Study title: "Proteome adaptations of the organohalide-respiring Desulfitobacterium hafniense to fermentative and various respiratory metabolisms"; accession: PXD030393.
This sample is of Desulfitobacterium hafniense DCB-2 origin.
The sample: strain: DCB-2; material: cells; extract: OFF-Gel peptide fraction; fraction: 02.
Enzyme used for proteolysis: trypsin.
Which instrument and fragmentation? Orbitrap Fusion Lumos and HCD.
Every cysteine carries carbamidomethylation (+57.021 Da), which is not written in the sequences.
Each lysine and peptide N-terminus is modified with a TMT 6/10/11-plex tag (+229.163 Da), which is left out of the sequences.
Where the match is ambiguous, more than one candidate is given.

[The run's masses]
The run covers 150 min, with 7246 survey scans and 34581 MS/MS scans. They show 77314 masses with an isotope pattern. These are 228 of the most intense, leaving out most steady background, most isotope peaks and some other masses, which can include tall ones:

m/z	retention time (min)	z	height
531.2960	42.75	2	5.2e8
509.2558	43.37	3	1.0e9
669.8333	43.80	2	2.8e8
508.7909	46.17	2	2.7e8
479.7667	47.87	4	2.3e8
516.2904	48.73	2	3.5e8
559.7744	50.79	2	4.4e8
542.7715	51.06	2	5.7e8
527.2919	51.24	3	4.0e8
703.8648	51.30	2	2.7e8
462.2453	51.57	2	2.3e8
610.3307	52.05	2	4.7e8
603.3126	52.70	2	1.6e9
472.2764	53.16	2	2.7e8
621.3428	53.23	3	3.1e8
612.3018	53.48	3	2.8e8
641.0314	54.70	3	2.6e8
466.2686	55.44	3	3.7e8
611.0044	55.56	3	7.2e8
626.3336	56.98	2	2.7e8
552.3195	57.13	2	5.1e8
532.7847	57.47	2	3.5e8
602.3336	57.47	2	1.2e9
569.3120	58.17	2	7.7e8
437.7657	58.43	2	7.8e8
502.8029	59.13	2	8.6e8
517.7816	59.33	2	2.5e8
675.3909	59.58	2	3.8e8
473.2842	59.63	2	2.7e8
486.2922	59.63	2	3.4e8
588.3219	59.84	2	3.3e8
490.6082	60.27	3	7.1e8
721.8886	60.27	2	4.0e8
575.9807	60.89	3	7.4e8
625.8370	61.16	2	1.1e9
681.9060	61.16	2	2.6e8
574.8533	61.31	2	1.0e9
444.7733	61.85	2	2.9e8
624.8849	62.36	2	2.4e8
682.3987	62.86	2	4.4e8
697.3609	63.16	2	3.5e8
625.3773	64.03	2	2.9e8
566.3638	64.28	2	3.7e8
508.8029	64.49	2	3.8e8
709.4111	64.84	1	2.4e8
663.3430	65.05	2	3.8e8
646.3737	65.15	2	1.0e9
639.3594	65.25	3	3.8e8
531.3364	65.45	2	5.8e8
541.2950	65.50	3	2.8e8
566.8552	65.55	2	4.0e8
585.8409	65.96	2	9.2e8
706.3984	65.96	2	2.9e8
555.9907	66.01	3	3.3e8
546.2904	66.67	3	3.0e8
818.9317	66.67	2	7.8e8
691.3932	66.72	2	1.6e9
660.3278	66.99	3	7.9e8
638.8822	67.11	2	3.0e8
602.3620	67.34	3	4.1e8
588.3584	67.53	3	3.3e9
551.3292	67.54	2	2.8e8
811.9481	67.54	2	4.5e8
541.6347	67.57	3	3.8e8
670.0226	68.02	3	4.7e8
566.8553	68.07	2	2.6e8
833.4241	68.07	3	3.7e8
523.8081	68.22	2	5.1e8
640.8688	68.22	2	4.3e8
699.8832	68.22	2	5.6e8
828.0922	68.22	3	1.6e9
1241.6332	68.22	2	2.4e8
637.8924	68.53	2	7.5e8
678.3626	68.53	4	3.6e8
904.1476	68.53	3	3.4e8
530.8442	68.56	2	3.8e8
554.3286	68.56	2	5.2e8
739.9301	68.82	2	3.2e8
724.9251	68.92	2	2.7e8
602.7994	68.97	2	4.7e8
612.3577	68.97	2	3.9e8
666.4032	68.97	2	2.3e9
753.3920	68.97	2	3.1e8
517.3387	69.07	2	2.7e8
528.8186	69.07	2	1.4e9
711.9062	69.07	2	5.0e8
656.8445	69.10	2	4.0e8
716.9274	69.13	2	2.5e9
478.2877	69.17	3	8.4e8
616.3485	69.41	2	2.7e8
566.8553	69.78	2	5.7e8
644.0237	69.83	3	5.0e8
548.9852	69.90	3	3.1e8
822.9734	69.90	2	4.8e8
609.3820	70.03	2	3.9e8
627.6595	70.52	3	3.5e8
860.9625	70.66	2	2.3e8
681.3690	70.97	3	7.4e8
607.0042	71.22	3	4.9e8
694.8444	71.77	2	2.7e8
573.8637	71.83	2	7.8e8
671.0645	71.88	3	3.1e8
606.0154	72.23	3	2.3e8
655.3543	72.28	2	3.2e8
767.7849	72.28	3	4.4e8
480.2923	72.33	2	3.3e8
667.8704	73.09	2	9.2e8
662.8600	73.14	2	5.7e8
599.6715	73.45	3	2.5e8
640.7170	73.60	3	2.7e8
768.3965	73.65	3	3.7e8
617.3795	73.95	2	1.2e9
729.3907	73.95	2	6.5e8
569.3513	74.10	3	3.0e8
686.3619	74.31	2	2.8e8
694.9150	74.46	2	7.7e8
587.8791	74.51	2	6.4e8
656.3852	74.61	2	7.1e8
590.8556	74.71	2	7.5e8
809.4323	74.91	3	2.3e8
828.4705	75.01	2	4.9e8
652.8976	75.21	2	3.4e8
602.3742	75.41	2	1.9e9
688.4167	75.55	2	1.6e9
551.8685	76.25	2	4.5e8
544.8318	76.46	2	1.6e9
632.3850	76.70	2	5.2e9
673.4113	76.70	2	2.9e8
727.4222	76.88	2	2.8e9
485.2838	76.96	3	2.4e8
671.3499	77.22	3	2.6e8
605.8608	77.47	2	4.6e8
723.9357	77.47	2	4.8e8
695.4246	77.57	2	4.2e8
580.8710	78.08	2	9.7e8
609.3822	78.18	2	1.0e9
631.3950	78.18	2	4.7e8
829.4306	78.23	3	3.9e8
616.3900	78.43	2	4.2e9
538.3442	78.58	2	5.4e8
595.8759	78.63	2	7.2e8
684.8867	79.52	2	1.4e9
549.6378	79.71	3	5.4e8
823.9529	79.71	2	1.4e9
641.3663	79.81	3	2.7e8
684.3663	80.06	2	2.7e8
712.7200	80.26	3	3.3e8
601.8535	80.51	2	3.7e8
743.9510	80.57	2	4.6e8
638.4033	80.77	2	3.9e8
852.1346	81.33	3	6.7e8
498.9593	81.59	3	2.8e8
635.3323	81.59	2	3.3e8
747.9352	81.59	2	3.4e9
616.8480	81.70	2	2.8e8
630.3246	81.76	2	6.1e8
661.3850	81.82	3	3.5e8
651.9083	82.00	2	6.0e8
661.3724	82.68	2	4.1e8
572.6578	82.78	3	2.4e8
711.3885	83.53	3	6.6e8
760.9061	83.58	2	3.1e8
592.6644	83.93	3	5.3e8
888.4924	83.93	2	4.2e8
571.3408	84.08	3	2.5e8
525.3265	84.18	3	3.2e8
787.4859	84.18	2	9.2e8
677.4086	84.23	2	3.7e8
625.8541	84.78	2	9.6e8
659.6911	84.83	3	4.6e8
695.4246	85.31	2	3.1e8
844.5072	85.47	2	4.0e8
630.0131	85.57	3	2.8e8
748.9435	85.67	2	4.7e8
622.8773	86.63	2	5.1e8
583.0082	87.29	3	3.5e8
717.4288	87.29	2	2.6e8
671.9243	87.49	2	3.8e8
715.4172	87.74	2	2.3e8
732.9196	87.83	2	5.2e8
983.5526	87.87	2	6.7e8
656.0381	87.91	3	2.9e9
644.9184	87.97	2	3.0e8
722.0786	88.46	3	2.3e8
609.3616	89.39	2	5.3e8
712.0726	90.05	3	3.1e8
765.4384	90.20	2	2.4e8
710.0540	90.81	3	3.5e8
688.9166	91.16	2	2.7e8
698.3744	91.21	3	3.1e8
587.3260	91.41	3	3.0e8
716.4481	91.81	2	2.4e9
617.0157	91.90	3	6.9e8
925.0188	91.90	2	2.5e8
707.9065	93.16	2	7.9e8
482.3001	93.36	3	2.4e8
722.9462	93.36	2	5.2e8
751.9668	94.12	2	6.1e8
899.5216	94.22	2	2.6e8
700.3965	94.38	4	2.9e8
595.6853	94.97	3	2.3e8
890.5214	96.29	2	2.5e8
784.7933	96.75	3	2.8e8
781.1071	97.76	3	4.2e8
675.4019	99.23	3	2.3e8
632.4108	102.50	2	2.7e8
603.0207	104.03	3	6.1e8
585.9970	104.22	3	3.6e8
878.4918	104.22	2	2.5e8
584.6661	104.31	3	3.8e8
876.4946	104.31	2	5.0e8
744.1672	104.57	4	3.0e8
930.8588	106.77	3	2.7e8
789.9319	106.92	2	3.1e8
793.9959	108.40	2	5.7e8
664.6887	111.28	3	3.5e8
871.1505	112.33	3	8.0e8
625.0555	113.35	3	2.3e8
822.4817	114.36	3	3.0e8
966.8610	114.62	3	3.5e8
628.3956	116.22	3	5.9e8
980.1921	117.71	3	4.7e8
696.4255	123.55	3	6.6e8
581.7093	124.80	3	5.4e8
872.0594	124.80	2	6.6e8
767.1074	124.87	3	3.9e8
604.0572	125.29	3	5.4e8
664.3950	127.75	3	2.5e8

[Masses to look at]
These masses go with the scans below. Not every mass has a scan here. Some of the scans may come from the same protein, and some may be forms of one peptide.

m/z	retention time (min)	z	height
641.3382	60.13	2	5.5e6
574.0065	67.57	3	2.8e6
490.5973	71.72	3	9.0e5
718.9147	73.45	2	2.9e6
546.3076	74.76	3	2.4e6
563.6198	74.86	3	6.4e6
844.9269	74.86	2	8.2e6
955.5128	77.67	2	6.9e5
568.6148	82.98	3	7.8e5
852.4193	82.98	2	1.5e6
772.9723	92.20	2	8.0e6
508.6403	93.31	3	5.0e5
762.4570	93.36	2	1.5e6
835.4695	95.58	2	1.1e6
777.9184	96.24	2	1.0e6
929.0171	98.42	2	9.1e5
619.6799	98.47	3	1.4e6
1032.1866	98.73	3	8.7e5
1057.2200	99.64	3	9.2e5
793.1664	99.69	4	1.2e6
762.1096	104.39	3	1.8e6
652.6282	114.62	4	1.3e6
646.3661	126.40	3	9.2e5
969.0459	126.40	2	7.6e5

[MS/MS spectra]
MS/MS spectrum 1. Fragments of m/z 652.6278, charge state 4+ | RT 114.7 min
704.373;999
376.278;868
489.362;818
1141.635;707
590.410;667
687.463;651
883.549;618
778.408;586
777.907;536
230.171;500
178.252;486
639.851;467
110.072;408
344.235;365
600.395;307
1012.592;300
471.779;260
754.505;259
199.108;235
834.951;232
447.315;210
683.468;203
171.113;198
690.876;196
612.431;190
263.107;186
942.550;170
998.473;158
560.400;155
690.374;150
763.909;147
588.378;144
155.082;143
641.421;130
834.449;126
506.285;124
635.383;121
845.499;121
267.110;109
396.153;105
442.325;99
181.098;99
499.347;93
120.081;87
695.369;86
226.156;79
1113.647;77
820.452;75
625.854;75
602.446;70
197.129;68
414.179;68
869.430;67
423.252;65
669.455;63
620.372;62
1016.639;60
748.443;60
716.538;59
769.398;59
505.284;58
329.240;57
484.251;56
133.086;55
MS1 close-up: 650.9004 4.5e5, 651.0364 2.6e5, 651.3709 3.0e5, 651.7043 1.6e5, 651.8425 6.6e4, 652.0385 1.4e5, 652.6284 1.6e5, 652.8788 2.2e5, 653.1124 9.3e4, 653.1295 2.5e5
Best candidate: VLGIAAEEEHEFLPGVPTLK
Reliability: 99%
Alternatives: none
Fragment annotation:
  376.278 y1 +K
  489.362 y2 +L
  590.410 y3 +T
  687.463 y4 +P
  344.235 y4^2
  329.240 b1 +V
  442.325 b2 +L
  499.347 b3 +G
  612.431 b4 +I
  683.468 b5 +A
  754.505 b6 +A
  883.549 b7 +E
  1012.592 b8 +E
  1141.635 b9 +E
  639.851 b10^2 +H
  704.373 b11^2 +E
  777.907 b12^2 +F
  834.449 b13^2 +L
  669.455 y4-H2O
  695.369 b11-H2O^2
  1113.647 a9
  155.082 internal PG
  171.113 internal LG
  181.098 internal PT-H2O
  197.129 internal VP
  199.108 internal PT
  267.110 internal EH
  396.153 internal EEH
  414.179 internal HEF
  110.072 H immonium
  120.081 F immonium
  230.171 whole tag
  778.408 b12^2 isotope
  834.951 b13^2 isotope

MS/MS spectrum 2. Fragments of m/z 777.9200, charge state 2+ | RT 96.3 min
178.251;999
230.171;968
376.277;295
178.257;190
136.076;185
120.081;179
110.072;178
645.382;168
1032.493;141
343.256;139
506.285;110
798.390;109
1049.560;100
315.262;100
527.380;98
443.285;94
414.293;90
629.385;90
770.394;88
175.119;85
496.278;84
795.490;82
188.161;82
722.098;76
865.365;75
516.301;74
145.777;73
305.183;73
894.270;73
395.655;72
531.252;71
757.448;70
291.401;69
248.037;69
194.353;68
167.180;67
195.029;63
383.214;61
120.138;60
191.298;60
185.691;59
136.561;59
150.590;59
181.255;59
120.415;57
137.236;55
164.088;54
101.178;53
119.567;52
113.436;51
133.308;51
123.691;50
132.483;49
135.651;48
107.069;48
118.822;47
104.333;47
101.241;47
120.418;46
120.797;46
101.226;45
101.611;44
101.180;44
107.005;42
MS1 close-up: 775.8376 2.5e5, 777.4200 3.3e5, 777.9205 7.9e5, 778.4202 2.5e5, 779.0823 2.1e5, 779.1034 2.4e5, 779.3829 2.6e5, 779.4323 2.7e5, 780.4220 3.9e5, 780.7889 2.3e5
Best candidate: FEYEYAFK
Reliability: 40%
Alternatives: none
Fragment annotation:
  376.277 y1 +K
  757.448 y4 +YAF
  1049.560 y6 +YE
  506.285 b2 +FE
  798.390 b4 +YE
  1032.493 b6 +YA
  770.394 a4
  120.081 F immonium
  136.076 Y immonium
  230.171 whole tag

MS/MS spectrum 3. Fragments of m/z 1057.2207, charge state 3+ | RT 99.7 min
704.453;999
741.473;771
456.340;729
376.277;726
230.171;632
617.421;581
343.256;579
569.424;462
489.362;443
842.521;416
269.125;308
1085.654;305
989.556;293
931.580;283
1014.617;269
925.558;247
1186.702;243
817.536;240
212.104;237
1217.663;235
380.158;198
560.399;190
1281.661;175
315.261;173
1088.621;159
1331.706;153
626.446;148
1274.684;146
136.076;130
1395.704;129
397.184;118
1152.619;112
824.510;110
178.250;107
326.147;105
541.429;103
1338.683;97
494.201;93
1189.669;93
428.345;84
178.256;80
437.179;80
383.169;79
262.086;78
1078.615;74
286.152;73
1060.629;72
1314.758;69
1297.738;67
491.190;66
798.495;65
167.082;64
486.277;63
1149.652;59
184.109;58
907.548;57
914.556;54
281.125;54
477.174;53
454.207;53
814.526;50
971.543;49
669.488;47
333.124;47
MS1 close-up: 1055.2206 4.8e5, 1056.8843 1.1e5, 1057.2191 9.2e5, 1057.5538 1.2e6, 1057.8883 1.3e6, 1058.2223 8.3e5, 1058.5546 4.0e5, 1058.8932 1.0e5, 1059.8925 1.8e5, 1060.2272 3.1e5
Best candidate: IIIGDTM[Oxidation]YEGGPNGQQTAM[Oxidation]NLSGALK
Reliability: 99%
Alternatives: none
Fragment annotation:
  376.277 y1 +K
  489.362 y2 +L
  560.399 y3 +A
  617.421 y4 +G
  704.453 y5 +S
  817.536 y6 +L
  931.580 y7 +N
  1078.615 y8 +M[Oxidation]
  1149.652 y9 +A
  343.256 b1 +I
  456.340 b2 +I
  569.424 b3 +I
  626.446 b4 +G
  741.473 b5 +D
  842.521 b6 +T
  989.556 b7 +M[Oxidation]
  1152.619 b8 +Y
  1281.661 b9 +E
  1338.683 b10 +G
  1395.704 b11 +G
  914.556 y7-NH3
  1014.617 y8-CH4SO
  1085.654 y9-CH4SO
  1186.702 y10-CH4SO
  1314.758 y11-CH4SO
  824.510 b6-H2O
  925.558 b7-CH4SO
  971.543 b7-H2O
  1088.621 b8-CH4SO
  1217.663 b9-CH4SO
  1274.684 b10-CH4SO
  1331.706 b11-CH4SO
  315.261 a1
  428.345 a2
  541.429 a3
  814.526 a6
  184.109 internal PN-CO
  212.104 internal PN
  262.086 internal M[Oxidation]N
  269.125 internal GPN
  326.147 internal GGPN
  333.124 internal AM[Oxidation]N
  397.184 internal PNGQ
  136.076 Y immonium
  230.171 whole tag

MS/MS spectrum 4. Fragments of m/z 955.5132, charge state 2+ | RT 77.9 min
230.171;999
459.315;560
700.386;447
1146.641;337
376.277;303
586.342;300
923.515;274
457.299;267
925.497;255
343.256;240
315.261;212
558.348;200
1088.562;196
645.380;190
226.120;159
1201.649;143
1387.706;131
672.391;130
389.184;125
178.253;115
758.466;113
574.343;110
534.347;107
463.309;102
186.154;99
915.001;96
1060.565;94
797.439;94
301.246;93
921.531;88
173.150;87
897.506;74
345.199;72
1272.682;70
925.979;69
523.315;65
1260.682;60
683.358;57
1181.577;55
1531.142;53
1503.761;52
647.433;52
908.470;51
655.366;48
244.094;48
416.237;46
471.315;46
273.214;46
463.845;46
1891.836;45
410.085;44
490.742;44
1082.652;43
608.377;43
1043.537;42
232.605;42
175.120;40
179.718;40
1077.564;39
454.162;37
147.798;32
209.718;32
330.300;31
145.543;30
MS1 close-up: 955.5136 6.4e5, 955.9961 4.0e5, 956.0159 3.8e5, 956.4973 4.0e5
Best candidate: INENPQYIADM[Oxidation]K
Reliability: 99%
Alternatives: none
Fragment annotation:
  376.277 y1 +K
  523.315 y2 +M[Oxidation]
  343.256 b1 +I
  457.299 b2 +N
  586.342 b3 +E
  700.386 b4 +N
  797.439 b5 +P
  925.497 b6 +Q
  1088.562 b7 +Y
  1201.649 b8 +I
  1272.682 b9 +A
  1387.706 b10 +D
  459.315 y2-CH4SO
  574.343 y3-CH4SO
  645.380 y4-CH4SO
  758.466 y5-CH4SO
  921.531 y6-CH4SO
  1146.641 y8-CH4SO
  1260.682 y9-CH4SO
  683.358 b4-NH3
  908.470 b6-NH3
  315.261 a1
  558.348 a3
  672.391 a4
  897.506 a6
  1060.565 a7
  923.515 p-CH4SO^2
  389.184 internal PQY
  230.171 whole tag

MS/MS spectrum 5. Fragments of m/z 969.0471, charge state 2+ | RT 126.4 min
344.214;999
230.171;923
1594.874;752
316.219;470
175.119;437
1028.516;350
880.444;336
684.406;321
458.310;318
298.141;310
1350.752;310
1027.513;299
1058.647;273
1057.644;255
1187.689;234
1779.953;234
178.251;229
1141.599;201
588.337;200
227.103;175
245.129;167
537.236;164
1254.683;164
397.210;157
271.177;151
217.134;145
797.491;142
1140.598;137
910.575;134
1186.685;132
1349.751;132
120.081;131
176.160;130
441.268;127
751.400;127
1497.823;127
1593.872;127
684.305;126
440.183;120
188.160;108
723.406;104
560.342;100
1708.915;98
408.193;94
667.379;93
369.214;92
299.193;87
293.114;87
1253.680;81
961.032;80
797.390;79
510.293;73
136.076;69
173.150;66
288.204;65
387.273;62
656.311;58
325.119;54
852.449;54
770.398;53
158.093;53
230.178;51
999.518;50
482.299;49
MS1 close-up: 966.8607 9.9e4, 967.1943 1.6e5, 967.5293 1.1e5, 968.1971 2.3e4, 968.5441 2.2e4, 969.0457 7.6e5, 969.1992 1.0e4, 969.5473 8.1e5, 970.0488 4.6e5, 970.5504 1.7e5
Best candidate: NPFYEFLLPEAVLR
Reliability: 99%
Alternatives: none
Fragment annotation:
  175.119 y1 +R
  288.204 y2 +L
  387.273 y3 +V
  458.310 y4 +A
  684.406 y6 +PE
  797.491 y7 +L
  910.575 y8 +L
  1057.644 y9 +F
  1186.685 y10 +E
  1349.751 y11 +Y
  1593.872 y13 +PF
  344.214 b1 +N
  441.268 b2 +P
  588.337 b3 +F
  751.400 b4 +Y
  880.444 b5 +E
  1027.513 b6 +F
  1140.598 b7 +L
  1253.680 b8 +L
  158.093 y1-NH3
  271.177 y2-NH3
  667.379 y6-NH3
  316.219 a1
  560.342 a3
  723.406 a4
  852.449 a5
  999.518 a6
  217.134 internal PF-CO
  227.103 internal PE
  245.129 internal PF
  293.114 internal YE
  298.141 internal PEA
  397.210 internal PEAV
  408.193 internal PFY
  440.183 internal FYE
  510.293 internal PEAVL
  537.236 internal PFYE
  684.305 internal PFYEF
  797.390 internal PFYEFL
  120.081 F immonium
  136.076 Y immonium
  230.171 whole tag
  1028.516 b6 isotope
  1058.647 y9 isotope

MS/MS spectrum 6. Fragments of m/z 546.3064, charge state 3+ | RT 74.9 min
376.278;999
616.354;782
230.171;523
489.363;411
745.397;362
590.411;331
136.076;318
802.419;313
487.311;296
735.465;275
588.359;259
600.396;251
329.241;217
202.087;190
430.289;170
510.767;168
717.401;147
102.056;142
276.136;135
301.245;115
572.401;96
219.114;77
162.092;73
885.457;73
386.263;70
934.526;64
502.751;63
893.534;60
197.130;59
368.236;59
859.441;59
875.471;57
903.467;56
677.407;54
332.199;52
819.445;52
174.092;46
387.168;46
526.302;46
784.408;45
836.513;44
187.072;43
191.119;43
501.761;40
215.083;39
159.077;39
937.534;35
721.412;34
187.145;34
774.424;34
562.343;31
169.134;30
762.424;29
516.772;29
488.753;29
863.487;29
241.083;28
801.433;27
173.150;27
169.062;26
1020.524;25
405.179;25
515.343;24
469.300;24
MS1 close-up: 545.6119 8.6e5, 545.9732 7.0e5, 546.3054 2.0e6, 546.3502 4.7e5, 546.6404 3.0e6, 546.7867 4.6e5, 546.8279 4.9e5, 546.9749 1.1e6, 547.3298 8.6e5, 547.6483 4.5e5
Best candidate: unassigned

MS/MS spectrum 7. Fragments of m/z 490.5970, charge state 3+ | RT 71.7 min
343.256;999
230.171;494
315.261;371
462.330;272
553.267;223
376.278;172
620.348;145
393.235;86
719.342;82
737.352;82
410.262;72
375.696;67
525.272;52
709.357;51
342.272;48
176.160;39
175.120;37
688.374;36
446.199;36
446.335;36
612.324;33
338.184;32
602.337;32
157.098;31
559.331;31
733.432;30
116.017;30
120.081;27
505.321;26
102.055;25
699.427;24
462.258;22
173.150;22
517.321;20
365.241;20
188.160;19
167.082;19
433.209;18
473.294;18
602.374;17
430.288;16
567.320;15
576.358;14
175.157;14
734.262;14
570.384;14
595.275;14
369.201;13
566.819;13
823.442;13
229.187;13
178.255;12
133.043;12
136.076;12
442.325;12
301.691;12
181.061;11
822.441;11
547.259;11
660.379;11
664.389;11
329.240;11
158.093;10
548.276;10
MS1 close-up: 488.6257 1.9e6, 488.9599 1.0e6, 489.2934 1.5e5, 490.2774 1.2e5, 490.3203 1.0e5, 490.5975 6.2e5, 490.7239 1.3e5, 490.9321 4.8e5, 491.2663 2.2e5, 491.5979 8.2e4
Best candidate: YCPSIEDK
Reliability: 99%
Alternatives: none
Fragment annotation:
  376.278 y1 +K
  620.348 y3 +ED
  733.432 y4 +I
  393.235 b1 +Y
  553.267 b2 +C
  737.352 b4 +PS
  473.294 y2-H2O
  602.337 y3-H2O
  719.342 b4-H2O
  365.241 a1
  525.272 a2
  709.357 a4
  102.055 E immonium
  133.043 C(cam) immonium
  136.076 Y immonium
  230.171 whole tag

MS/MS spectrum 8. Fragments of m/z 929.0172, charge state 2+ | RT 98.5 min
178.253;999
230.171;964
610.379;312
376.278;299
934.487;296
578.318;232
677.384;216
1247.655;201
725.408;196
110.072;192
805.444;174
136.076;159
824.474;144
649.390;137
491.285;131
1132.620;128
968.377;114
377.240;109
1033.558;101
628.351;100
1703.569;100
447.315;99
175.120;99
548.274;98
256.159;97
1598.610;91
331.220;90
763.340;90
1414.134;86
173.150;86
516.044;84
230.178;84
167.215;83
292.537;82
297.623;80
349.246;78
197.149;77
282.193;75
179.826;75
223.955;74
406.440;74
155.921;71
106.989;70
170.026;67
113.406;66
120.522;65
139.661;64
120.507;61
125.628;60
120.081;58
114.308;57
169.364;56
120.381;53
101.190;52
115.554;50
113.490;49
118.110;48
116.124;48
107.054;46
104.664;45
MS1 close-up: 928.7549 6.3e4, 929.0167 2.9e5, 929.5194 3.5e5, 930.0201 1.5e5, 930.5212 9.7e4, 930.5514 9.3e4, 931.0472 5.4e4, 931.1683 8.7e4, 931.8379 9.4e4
Best candidate: FNSVQEVVDYAK
Reliability: 99%
Alternatives: none
Fragment annotation:
  376.278 y1 +K
  447.315 y2 +A
  610.379 y3 +Y
  725.408 y4 +D
  824.474 y5 +V
  377.240 b1 +F
  491.285 b2 +N
  578.318 b3 +S
  677.384 b4 +V
  805.444 b5 +Q
  934.487 b6 +E
  1033.558 b7 +V
  1132.620 b8 +V
  1247.655 b9 +D
  349.246 a1
  649.390 a4
  120.081 F immonium
  136.076 Y immonium
  230.171 whole tag

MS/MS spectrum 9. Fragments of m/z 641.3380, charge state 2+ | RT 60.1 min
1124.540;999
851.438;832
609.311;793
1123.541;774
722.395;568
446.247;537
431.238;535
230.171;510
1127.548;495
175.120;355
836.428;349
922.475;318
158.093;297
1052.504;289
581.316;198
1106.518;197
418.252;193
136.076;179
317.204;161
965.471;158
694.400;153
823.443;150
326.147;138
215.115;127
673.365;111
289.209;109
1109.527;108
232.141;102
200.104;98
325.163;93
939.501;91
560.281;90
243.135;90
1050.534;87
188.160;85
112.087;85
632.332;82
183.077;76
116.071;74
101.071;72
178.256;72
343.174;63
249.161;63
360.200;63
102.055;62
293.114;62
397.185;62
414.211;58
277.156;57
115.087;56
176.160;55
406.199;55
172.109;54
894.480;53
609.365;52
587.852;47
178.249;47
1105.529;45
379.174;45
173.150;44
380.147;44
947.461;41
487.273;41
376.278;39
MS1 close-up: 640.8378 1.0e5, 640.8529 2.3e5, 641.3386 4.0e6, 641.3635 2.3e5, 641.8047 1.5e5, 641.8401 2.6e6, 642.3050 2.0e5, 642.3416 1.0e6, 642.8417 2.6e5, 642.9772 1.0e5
Best candidate: SEYLEAQGR
Reliability: 99%
Alternatives: none
Fragment annotation:
  175.120 y1 +R
  232.141 y2 +G
  360.200 y3 +Q
  431.238 y4 +A
  560.281 y5 +E
  673.365 y6 +L
  836.428 y7 +Y
  965.471 y8 +E
  317.204 b1 +S
  446.247 b2 +E
  609.311 b3 +Y
  722.395 b4 +L
  851.438 b5 +E
  922.475 b6 +A
  1050.534 b7 +Q
  158.093 y1-NH3
  215.115 y2-NH3
  343.174 y3-NH3
  414.211 y4-NH3
  947.461 y8-H2O
  289.209 a1
  418.252 a2
  581.316 a3
  694.400 a4
  823.443 a5
  894.480 a6
  632.332 p-H2O^2
  172.109 internal AQ-CO
  200.104 internal AQ
  243.135 internal LE
  249.161 internal YL-CO
  277.156 internal YL
  293.114 internal EY
  406.199 internal EYL
  101.071 Q immonium
  102.055 E immonium
  112.087 R-NH3 immonium
  136.076 Y immonium
  230.171 whole tag

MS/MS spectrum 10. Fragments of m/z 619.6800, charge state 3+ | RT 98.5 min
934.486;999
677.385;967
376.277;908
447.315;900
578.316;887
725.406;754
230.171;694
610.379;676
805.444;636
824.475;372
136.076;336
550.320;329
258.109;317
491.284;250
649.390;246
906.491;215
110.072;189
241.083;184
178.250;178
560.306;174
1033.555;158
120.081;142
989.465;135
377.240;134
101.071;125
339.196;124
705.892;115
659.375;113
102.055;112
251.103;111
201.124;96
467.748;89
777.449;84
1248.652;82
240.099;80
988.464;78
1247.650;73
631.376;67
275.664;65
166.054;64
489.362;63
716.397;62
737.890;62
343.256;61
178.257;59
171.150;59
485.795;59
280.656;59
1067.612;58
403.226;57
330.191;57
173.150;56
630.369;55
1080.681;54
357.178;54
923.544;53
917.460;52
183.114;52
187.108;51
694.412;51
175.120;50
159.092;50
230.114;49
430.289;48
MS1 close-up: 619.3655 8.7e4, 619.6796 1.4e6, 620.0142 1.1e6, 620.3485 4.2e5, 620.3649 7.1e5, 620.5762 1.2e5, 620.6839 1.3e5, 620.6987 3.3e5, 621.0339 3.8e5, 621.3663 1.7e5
The same neutral mass as scan 8, in a different charge state and at about the same time. Shared peaks include scan 8's b6, b7, b9, y1, y2, y3, y4 and y5.
Best candidate: FNSVQEVVDYAK
Reliability: 99%
Alternatives: none
Fragment annotation:
  376.277 y1 +K
  447.315 y2 +A
  610.379 y3 +Y
  725.406 y4 +D
  824.475 y5 +V
  923.544 y6 +V
  377.240 b1 +F
  491.284 b2 +N
  578.316 b3 +S
  677.385 b4 +V
  805.444 b5 +Q
  934.486 b6 +E
  1033.555 b7 +V
  1247.650 b9 +VD
  430.289 y2-NH3
  560.306 b3-H2O
  659.375 b4-H2O
  917.460 b6-NH3
  550.320 a3
  649.390 a4
  777.449 a5
  906.491 a6
  187.108 internal SV
  230.114 internal QE-CO
  240.099 internal QE-H2O
  258.109 internal QE
  357.178 internal VQE
  101.071 Q immonium
  102.055 E immonium
  120.081 F immonium
  136.076 Y immonium
  230.171 whole tag
  1248.652 b9 isotope

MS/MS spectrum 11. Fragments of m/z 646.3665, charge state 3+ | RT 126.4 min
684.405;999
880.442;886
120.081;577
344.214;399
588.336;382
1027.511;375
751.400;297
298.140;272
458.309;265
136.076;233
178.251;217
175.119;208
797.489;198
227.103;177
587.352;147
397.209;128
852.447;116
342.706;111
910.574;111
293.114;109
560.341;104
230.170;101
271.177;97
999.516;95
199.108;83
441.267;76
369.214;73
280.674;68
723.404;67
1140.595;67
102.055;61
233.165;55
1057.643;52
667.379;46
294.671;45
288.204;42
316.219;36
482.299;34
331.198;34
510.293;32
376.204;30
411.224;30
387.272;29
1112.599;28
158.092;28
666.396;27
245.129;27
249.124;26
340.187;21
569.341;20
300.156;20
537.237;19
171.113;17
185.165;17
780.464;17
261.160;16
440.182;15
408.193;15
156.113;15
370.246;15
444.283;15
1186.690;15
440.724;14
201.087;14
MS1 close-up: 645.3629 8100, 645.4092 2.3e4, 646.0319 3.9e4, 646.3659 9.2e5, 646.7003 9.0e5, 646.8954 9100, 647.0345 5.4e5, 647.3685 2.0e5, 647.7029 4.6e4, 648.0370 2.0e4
Same neutral mass as scan 5, at another charge and at about the same time. The peaks in common include that scan's y2, y3, y4, y6, y7, y8, y9 and y10.
Best candidate: NPFYEFLLPEAVLR
Reliability: 99%
Alternatives: none
Fragment annotation:
  175.119 y1 +R
  288.204 y2 +L
  387.272 y3 +V
  458.309 y4 +A
  587.352 y5 +E
  684.405 y6 +P
  342.706 y6^2
  797.489 y7 +L
  910.574 y8 +L
  1057.643 y9 +F
  1186.690 y10 +E
  344.214 b1 +N
  441.267 b2 +P
  588.336 b3 +F
  751.400 b4 +Y
  880.442 b5 +E
  1027.511 b6 +F
  1140.595 b7 +L
  158.092 y1-NH3
  271.177 y2-NH3
  370.246 y3-NH3
  569.341 y5-H2O
  666.396 y6-H2O
  667.379 y6-NH3
  780.464 y7-NH3
  316.219 a1
  560.341 a3
  723.404 a4
  852.447 a5
  999.516 a6
  1112.599 a7
  171.113 internal AV
  199.108 internal PE-CO
  201.087 internal EA
  227.103 internal PE
  233.165 internal FL-CO
  245.129 internal PF
  261.160 internal FL
  293.114 internal YE
  298.140 internal PEA
  300.156 internal EAV
  340.187 internal LPE
  397.209 internal PEAV
  408.193 internal PFY
  411.224 internal LPEA
  440.182 internal FYE
  510.293 internal PEAVL
  537.237 internal PFYE
  102.055 E immonium
  120.081 F immonium
  136.076 Y immonium
  230.170 whole tag

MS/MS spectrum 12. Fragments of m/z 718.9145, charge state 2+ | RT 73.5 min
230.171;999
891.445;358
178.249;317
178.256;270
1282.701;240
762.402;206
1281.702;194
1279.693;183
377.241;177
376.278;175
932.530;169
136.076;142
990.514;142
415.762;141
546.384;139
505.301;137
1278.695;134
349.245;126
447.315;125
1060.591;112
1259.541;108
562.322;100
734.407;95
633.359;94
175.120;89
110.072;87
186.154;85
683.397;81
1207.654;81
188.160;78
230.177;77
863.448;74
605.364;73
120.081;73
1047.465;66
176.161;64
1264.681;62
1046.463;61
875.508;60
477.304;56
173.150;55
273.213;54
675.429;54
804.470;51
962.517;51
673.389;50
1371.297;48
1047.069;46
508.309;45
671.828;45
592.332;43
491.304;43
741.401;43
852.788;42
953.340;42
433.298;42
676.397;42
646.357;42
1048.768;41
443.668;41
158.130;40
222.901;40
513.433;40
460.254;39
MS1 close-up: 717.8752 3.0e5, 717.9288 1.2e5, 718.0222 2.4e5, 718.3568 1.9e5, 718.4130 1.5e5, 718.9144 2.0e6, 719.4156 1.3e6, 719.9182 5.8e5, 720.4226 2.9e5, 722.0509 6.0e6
Best candidate: FQGAEEVKA
Reliability: 99%
Alternatives: none
Fragment annotation:
  447.315 y2 +KA
  546.384 y3 +V
  675.429 y4 +E
  804.470 y5 +E
  875.508 y6 +A
  932.530 y7 +G
  1060.591 y8 +Q
  377.241 b1 +F
  505.301 b2 +Q
  562.322 b3 +G
  633.359 b4 +A
  762.402 b5 +E
  891.445 b6 +E
  990.514 b7 +V
  349.245 a1
  477.304 a2
  605.364 a4
  734.407 a5
  863.448 a6
  962.517 a7
  120.081 F immonium
  230.171 whole tag

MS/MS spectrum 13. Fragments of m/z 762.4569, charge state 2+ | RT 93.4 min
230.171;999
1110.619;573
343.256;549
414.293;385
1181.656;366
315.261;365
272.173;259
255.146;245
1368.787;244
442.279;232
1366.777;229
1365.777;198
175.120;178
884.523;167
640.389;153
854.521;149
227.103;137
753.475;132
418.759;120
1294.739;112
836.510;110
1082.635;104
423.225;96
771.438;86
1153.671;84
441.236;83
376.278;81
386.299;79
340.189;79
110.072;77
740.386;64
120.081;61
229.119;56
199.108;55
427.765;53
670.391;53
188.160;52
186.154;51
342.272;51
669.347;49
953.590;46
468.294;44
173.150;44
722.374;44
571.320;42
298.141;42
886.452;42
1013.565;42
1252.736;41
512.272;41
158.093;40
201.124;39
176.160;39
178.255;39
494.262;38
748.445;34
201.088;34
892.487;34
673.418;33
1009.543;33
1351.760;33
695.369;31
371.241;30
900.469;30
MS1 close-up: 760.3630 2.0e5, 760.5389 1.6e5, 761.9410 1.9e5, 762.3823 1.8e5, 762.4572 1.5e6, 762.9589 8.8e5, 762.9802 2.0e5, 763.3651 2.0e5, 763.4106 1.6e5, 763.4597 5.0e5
Best candidate: LAPELTVEAVPR
Reliability: 99%
Alternatives: none
Fragment annotation:
  175.120 y1 +R
  272.173 y2 +P
  371.241 y3 +V
  442.279 y4 +A
  571.320 y5 +E
  670.391 y6 +V
  771.438 y7 +T
  884.523 y8 +L
  1013.565 y9 +E
  1110.619 y10 +P
  1181.656 y11 +A
  343.256 b1 +L
  414.293 b2 +A
  640.389 b4 +PE
  753.475 b5 +L
  854.521 b6 +T
  953.590 b7 +V
  1082.635 b8 +E
  1153.671 b9 +A
  1252.736 b10 +V
  158.093 y1-NH3
  255.146 y2-NH3
  836.510 b6-H2O
  315.261 a1
  386.299 a2
  199.108 internal PE-CO
  201.088 internal EA
  201.124 internal TV
  227.103 internal PE
  229.119 internal VE
  298.141 internal APE
  340.189 internal PEL
  441.236 internal PELT
  669.347 internal PELTVE
  230.171 whole tag

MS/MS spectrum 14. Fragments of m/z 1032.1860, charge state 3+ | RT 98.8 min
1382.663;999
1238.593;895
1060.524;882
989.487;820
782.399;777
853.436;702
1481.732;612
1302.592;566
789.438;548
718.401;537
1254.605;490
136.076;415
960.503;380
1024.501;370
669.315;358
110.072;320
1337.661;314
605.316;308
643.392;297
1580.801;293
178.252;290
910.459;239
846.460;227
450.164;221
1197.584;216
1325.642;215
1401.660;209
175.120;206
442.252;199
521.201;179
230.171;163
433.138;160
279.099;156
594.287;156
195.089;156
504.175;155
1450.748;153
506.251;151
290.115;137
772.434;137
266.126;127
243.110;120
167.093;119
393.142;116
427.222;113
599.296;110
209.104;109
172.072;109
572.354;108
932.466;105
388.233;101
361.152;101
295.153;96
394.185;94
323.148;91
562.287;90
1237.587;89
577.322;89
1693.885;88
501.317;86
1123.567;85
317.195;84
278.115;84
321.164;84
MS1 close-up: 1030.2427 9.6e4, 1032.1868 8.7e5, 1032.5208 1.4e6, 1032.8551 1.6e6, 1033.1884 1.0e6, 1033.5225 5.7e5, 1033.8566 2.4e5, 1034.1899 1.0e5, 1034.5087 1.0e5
Best candidate: M[Oxidation]EYLAGNYDVIVVGAGHAGCEAALAAAR
Reliability: 99%
Alternatives: none
Fragment annotation:
  175.120 y1 +R
  317.195 y3 +AA
  388.233 y4 +A
  501.317 y5 +L
  572.354 y6 +A
  643.392 y7 +A
  772.434 y8 +E
  932.466 y9 +C
  989.487 y10 +G
  1060.524 y11 +A
  1197.584 y12 +H
  599.296 y12^2
  1254.605 y13 +G
  1325.642 y14 +A
  1382.663 y15 +G
  1481.732 y16 +V
  1580.801 y17 +V
  1693.885 y18 +I
  506.251 b2 +M[Oxidation]E
  669.315 b3 +Y
  782.399 b4 +L
  853.436 b5 +A
  910.459 b6 +G
  1024.501 b7 +N
  1302.592 b9 +YD
  1401.660 b10 +V
  1237.587 y13-NH3
  442.252 b2-CH4SO
  605.316 b3-CH4SO
  718.401 b4-CH4SO
  789.438 b5-CH4SO
  846.460 b6-CH4SO
  960.503 b7-CH4SO
  1123.567 b8-CH4SO
  1238.593 b9-CH4SO
  1337.661 b10-CH4SO
  1450.748 b11-CH4SO
  167.093 internal GH-CO
  172.072 internal GN
  195.089 internal GH
  209.104 internal HA
  243.110 internal AGN
  266.126 internal AGH
  278.115 internal NY
  279.099 internal YD
  323.148 internal GAGH
  393.142 internal NYD
  450.164 internal GNYD
  110.072 H immonium
  136.076 Y immonium
  230.171 whole tag

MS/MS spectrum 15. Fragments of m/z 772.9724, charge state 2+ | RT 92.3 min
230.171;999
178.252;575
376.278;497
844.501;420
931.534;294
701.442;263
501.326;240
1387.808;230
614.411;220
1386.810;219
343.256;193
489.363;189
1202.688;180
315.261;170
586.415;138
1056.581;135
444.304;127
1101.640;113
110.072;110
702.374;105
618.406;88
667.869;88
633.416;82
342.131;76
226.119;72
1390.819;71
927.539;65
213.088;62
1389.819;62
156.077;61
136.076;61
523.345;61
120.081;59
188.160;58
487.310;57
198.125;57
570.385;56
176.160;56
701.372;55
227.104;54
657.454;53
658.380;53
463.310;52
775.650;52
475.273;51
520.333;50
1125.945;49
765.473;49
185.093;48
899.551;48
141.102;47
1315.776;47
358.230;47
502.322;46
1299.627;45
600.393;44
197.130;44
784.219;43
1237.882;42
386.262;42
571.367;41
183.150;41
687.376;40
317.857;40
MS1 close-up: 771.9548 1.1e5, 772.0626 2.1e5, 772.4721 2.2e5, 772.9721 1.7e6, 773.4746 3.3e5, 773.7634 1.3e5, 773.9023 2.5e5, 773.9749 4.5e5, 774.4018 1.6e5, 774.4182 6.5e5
Best candidate: LTGISPEELK
Reliability: 99%
Alternatives: none
Fragment annotation:
  376.278 y1 +K
  489.363 y2 +L
  618.406 y3 +E
  844.501 y5 +PE
  931.534 y6 +S
  1101.640 y8 +GI
  1202.688 y9 +T
  343.256 b1 +L
  444.304 b2 +T
  501.326 b3 +G
  614.411 b4 +I
  701.442 b5 +S
  927.539 b7 +PE
  1056.581 b8 +E
  600.393 y3-H2O
  315.261 a1
  586.415 a4
  185.093 internal SP
  227.104 internal PE
  230.171 whole tag

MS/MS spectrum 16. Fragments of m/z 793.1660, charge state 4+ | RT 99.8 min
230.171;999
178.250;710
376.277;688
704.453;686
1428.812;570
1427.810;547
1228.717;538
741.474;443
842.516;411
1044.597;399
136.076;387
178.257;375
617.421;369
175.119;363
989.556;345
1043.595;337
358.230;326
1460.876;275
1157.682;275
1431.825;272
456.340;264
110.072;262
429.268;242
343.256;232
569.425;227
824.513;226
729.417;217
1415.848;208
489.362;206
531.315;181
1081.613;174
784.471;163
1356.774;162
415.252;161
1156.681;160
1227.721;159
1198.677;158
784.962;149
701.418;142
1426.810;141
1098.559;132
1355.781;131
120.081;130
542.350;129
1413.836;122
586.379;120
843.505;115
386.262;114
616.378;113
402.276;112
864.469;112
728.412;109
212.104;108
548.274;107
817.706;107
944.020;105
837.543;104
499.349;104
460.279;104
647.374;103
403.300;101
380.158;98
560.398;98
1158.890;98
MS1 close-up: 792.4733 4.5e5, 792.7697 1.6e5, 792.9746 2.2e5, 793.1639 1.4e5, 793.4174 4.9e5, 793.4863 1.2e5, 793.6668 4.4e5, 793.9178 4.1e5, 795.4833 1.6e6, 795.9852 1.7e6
Same neutral mass as scan 3, in a different charge state and at about the same time. The peaks in common include that scan's b5, b6, b7, y1, y2, y3, y4 and y5.
Best candidate: IIIGDTM[Oxidation]YEGGPNGQQTAM[Oxidation]NLSGALK
Reliability: 90%
Alternatives: none
Fragment annotation:
  376.277 y1 +K
  489.362 y2 +L
  560.398 y3 +A
  617.421 y4 +G
  704.453 y5 +S
  343.256 b1 +I
  456.340 b2 +I
  569.425 b3 +I
  741.474 b5 +GD
  842.516 b6 +T
  989.556 b7 +M[Oxidation]
  824.513 b6-H2O
  212.104 internal GGP
  136.076 Y immonium
  230.171 whole tag

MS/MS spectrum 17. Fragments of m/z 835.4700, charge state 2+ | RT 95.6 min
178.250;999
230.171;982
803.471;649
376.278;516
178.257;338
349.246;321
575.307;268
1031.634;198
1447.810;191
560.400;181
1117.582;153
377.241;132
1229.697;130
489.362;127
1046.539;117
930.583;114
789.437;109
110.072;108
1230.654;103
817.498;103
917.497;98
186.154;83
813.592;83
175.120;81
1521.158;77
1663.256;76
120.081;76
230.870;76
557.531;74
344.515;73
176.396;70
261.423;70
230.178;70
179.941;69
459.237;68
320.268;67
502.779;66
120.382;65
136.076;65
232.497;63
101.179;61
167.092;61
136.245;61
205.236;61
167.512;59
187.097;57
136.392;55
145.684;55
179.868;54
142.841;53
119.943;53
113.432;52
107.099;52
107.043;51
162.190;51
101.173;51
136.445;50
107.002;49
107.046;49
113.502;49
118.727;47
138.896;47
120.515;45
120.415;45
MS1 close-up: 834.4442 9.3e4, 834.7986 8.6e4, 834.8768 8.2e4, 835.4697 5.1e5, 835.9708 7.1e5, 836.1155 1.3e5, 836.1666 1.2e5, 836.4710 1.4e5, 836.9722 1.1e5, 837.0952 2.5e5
Best candidate: FM[Oxidation]DTLQEALK
Reliability: 90%
Alternatives: none
Fragment annotation:
  376.278 y1 +K
  489.362 y2 +L
  560.400 y3 +A
  817.498 y5 +QE
  930.583 y6 +L
  1031.634 y7 +T
  377.241 b1 +F
  1229.697 y9-CH4SO
  575.307 b3-CH4SO
  789.437 b5-CH4SO
  917.497 b6-CH4SO
  1046.539 b7-CH4SO
  1117.582 b8-CH4SO
  1230.654 b9-CH4SO
  349.246 a1
  803.471 p-CH4SO^2
  120.081 F immonium
  230.171 whole tag

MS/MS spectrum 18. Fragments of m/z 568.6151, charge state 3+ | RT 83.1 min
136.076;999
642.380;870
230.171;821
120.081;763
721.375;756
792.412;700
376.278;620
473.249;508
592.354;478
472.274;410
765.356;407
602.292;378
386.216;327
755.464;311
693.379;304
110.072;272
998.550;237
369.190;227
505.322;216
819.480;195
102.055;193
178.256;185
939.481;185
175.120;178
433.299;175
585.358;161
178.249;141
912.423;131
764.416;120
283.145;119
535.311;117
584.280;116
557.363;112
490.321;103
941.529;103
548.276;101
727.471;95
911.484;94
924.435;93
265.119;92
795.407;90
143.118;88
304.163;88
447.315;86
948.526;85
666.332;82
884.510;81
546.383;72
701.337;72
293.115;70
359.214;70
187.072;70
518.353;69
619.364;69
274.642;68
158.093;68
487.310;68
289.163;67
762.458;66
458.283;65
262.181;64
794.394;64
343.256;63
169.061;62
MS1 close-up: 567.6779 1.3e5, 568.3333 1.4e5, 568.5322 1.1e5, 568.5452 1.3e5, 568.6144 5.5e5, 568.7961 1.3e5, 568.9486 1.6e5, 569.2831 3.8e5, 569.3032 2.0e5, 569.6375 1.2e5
Best candidate: FGTGEAFYESPGGR
Reliability: 99%
Alternatives: none
Fragment annotation:
  175.120 y1 +R
  289.163 y3 +GG
  386.216 y4 +P
  473.249 y5 +S
  602.292 y6 +E
  765.356 y7 +Y
  912.423 y8 +F
  535.311 b3 +FGT
  721.375 b5 +GE
  792.412 b6 +A
  939.481 b7 +F
  158.093 y1-NH3
  369.190 y4-NH3
  584.280 y6-H2O
  693.379 a5
  764.416 a6
  911.484 a7
  169.061 internal GE-H2O
  187.072 internal GE
  265.119 internal YE-CO
  293.115 internal YE
  102.055 E immonium
  120.081 F immonium
  136.076 Y immonium
  230.171 whole tag

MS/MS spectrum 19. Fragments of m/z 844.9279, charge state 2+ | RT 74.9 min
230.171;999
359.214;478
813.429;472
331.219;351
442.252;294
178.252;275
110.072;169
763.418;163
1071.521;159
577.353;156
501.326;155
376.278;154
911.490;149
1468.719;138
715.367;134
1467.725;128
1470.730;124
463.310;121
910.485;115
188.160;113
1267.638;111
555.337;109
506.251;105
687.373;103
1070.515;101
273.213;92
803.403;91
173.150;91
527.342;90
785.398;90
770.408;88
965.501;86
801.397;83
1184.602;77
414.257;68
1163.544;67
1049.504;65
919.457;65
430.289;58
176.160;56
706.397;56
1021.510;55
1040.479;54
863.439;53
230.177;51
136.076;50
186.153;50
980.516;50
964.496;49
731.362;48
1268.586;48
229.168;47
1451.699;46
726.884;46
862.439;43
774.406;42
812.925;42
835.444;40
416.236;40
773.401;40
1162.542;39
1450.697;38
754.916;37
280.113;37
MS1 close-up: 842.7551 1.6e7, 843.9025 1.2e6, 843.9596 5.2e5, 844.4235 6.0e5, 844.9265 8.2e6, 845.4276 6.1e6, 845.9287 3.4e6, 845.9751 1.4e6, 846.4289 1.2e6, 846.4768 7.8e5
Best candidate: EM[Oxidation]ICFGENSK
Reliability: 99%
Alternatives: none
Fragment annotation:
  376.278 y1 +K
  463.310 y2 +S
  577.353 y3 +N
  706.397 y4 +E
  763.418 y5 +G
  910.485 y6 +F
  1070.515 y7 +C
  359.214 b1 +E
  506.251 b2 +M[Oxidation]
  442.252 b2-CH4SO
  555.337 b3-CH4SO
  715.367 b4-CH4SO
  862.439 b5-CH4SO
  919.457 b6-CH4SO
  1162.542 b8-CH4SO
  331.219 a1
  812.925 p-CH4SO^2
  230.171 whole tag

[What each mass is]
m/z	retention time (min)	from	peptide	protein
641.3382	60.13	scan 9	SEYLEAQGR	dinG
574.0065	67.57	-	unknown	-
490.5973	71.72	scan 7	YCPSIEDK	mnmG
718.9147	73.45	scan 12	FQGAEEVKA	histidine kinase (B8G195)
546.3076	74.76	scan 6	unknown	-
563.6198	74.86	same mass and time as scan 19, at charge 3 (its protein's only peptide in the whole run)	EM[Oxidation]ICFGENSK	Uncharacterized protein (B8FUY6) (rests on one peptide)
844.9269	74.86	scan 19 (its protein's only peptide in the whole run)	EM[Oxidation]ICFGENSK	Uncharacterized protein (B8FUY6) (rests on one peptide)
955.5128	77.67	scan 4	INENPQYIADM[Oxidation]K	Uncharacterized protein (B8FVL9)
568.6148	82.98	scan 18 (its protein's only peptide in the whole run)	FGTGEAFYESPGGR	Helicase (B8FR88) (rests on one peptide)
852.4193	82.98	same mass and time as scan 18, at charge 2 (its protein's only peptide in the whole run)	FGTGEAFYESPGGR	Helicase (B8FR88) (rests on one peptide)
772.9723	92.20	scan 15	LTGISPEELK	dinG
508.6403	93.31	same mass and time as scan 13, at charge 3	LAPELTVEAVPR	histidine kinase (B8G195)
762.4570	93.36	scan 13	LAPELTVEAVPR	histidine kinase (B8G195)
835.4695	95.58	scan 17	FM[Oxidation]DTLQEALK	Uncharacterized protein (B8G065)
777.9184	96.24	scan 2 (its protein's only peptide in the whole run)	FEYEYAFK (only a guess)	ABC3 transporter permease C-terminal domain-containing protein (B8FPS6), if the peptide is right (rests on one peptide)
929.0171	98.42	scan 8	FNSVQEVVDYAK	Uncharacterized protein (B8FVL9)
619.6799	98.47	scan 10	FNSVQEVVDYAK	Uncharacterized protein (B8FVL9)
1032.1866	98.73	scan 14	M[Oxidation]EYLAGNYDVIVVGAGHAGCEAALAAAR	mnmG
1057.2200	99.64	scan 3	IIIGDTM[Oxidation]YEGGPNGQQTAM[Oxidation]NLSGALK	mnmG
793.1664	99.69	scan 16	IIIGDTM[Oxidation]YEGGPNGQQTAM[Oxidation]NLSGALK	mnmG
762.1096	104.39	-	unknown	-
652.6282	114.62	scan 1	VLGIAAEEEHEFLPGVPTLK	Uncharacterized protein (B8FVL9)
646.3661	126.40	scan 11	NPFYEFLLPEAVLR	dinG
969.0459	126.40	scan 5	NPFYEFLLPEAVLR	dinG

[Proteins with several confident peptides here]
- Scans 1, 4, 8 and 10: 3 peptides of Uncharacterized protein (Dhaf_4416, B8FVL9). These scans cover residues 144-155, 226-245 and 280-291 of its 327 residues.
- Scans 3, 7, 14 and 16: 3 peptides of tRNA uridine 5-carboxymethylaminomethyl modification enzyme MnmG (mnmG, B8G0L2). These scans cover residues 1-28, 164-189 and 282-289 of its 637 residues.
- Scans 5, 9, 11 and 15: 3 peptides of 3'-5' exonuclease DinG (dinG, B8FZZ1). These scans cover residues 57-66 and 838-860 of its 929 residues.
- Scans 12 and 13: 2 peptides of histidine kinase (Dhaf_1253, B8G195). These scans cover residues 201-212 and 630-638 of its 638 residues.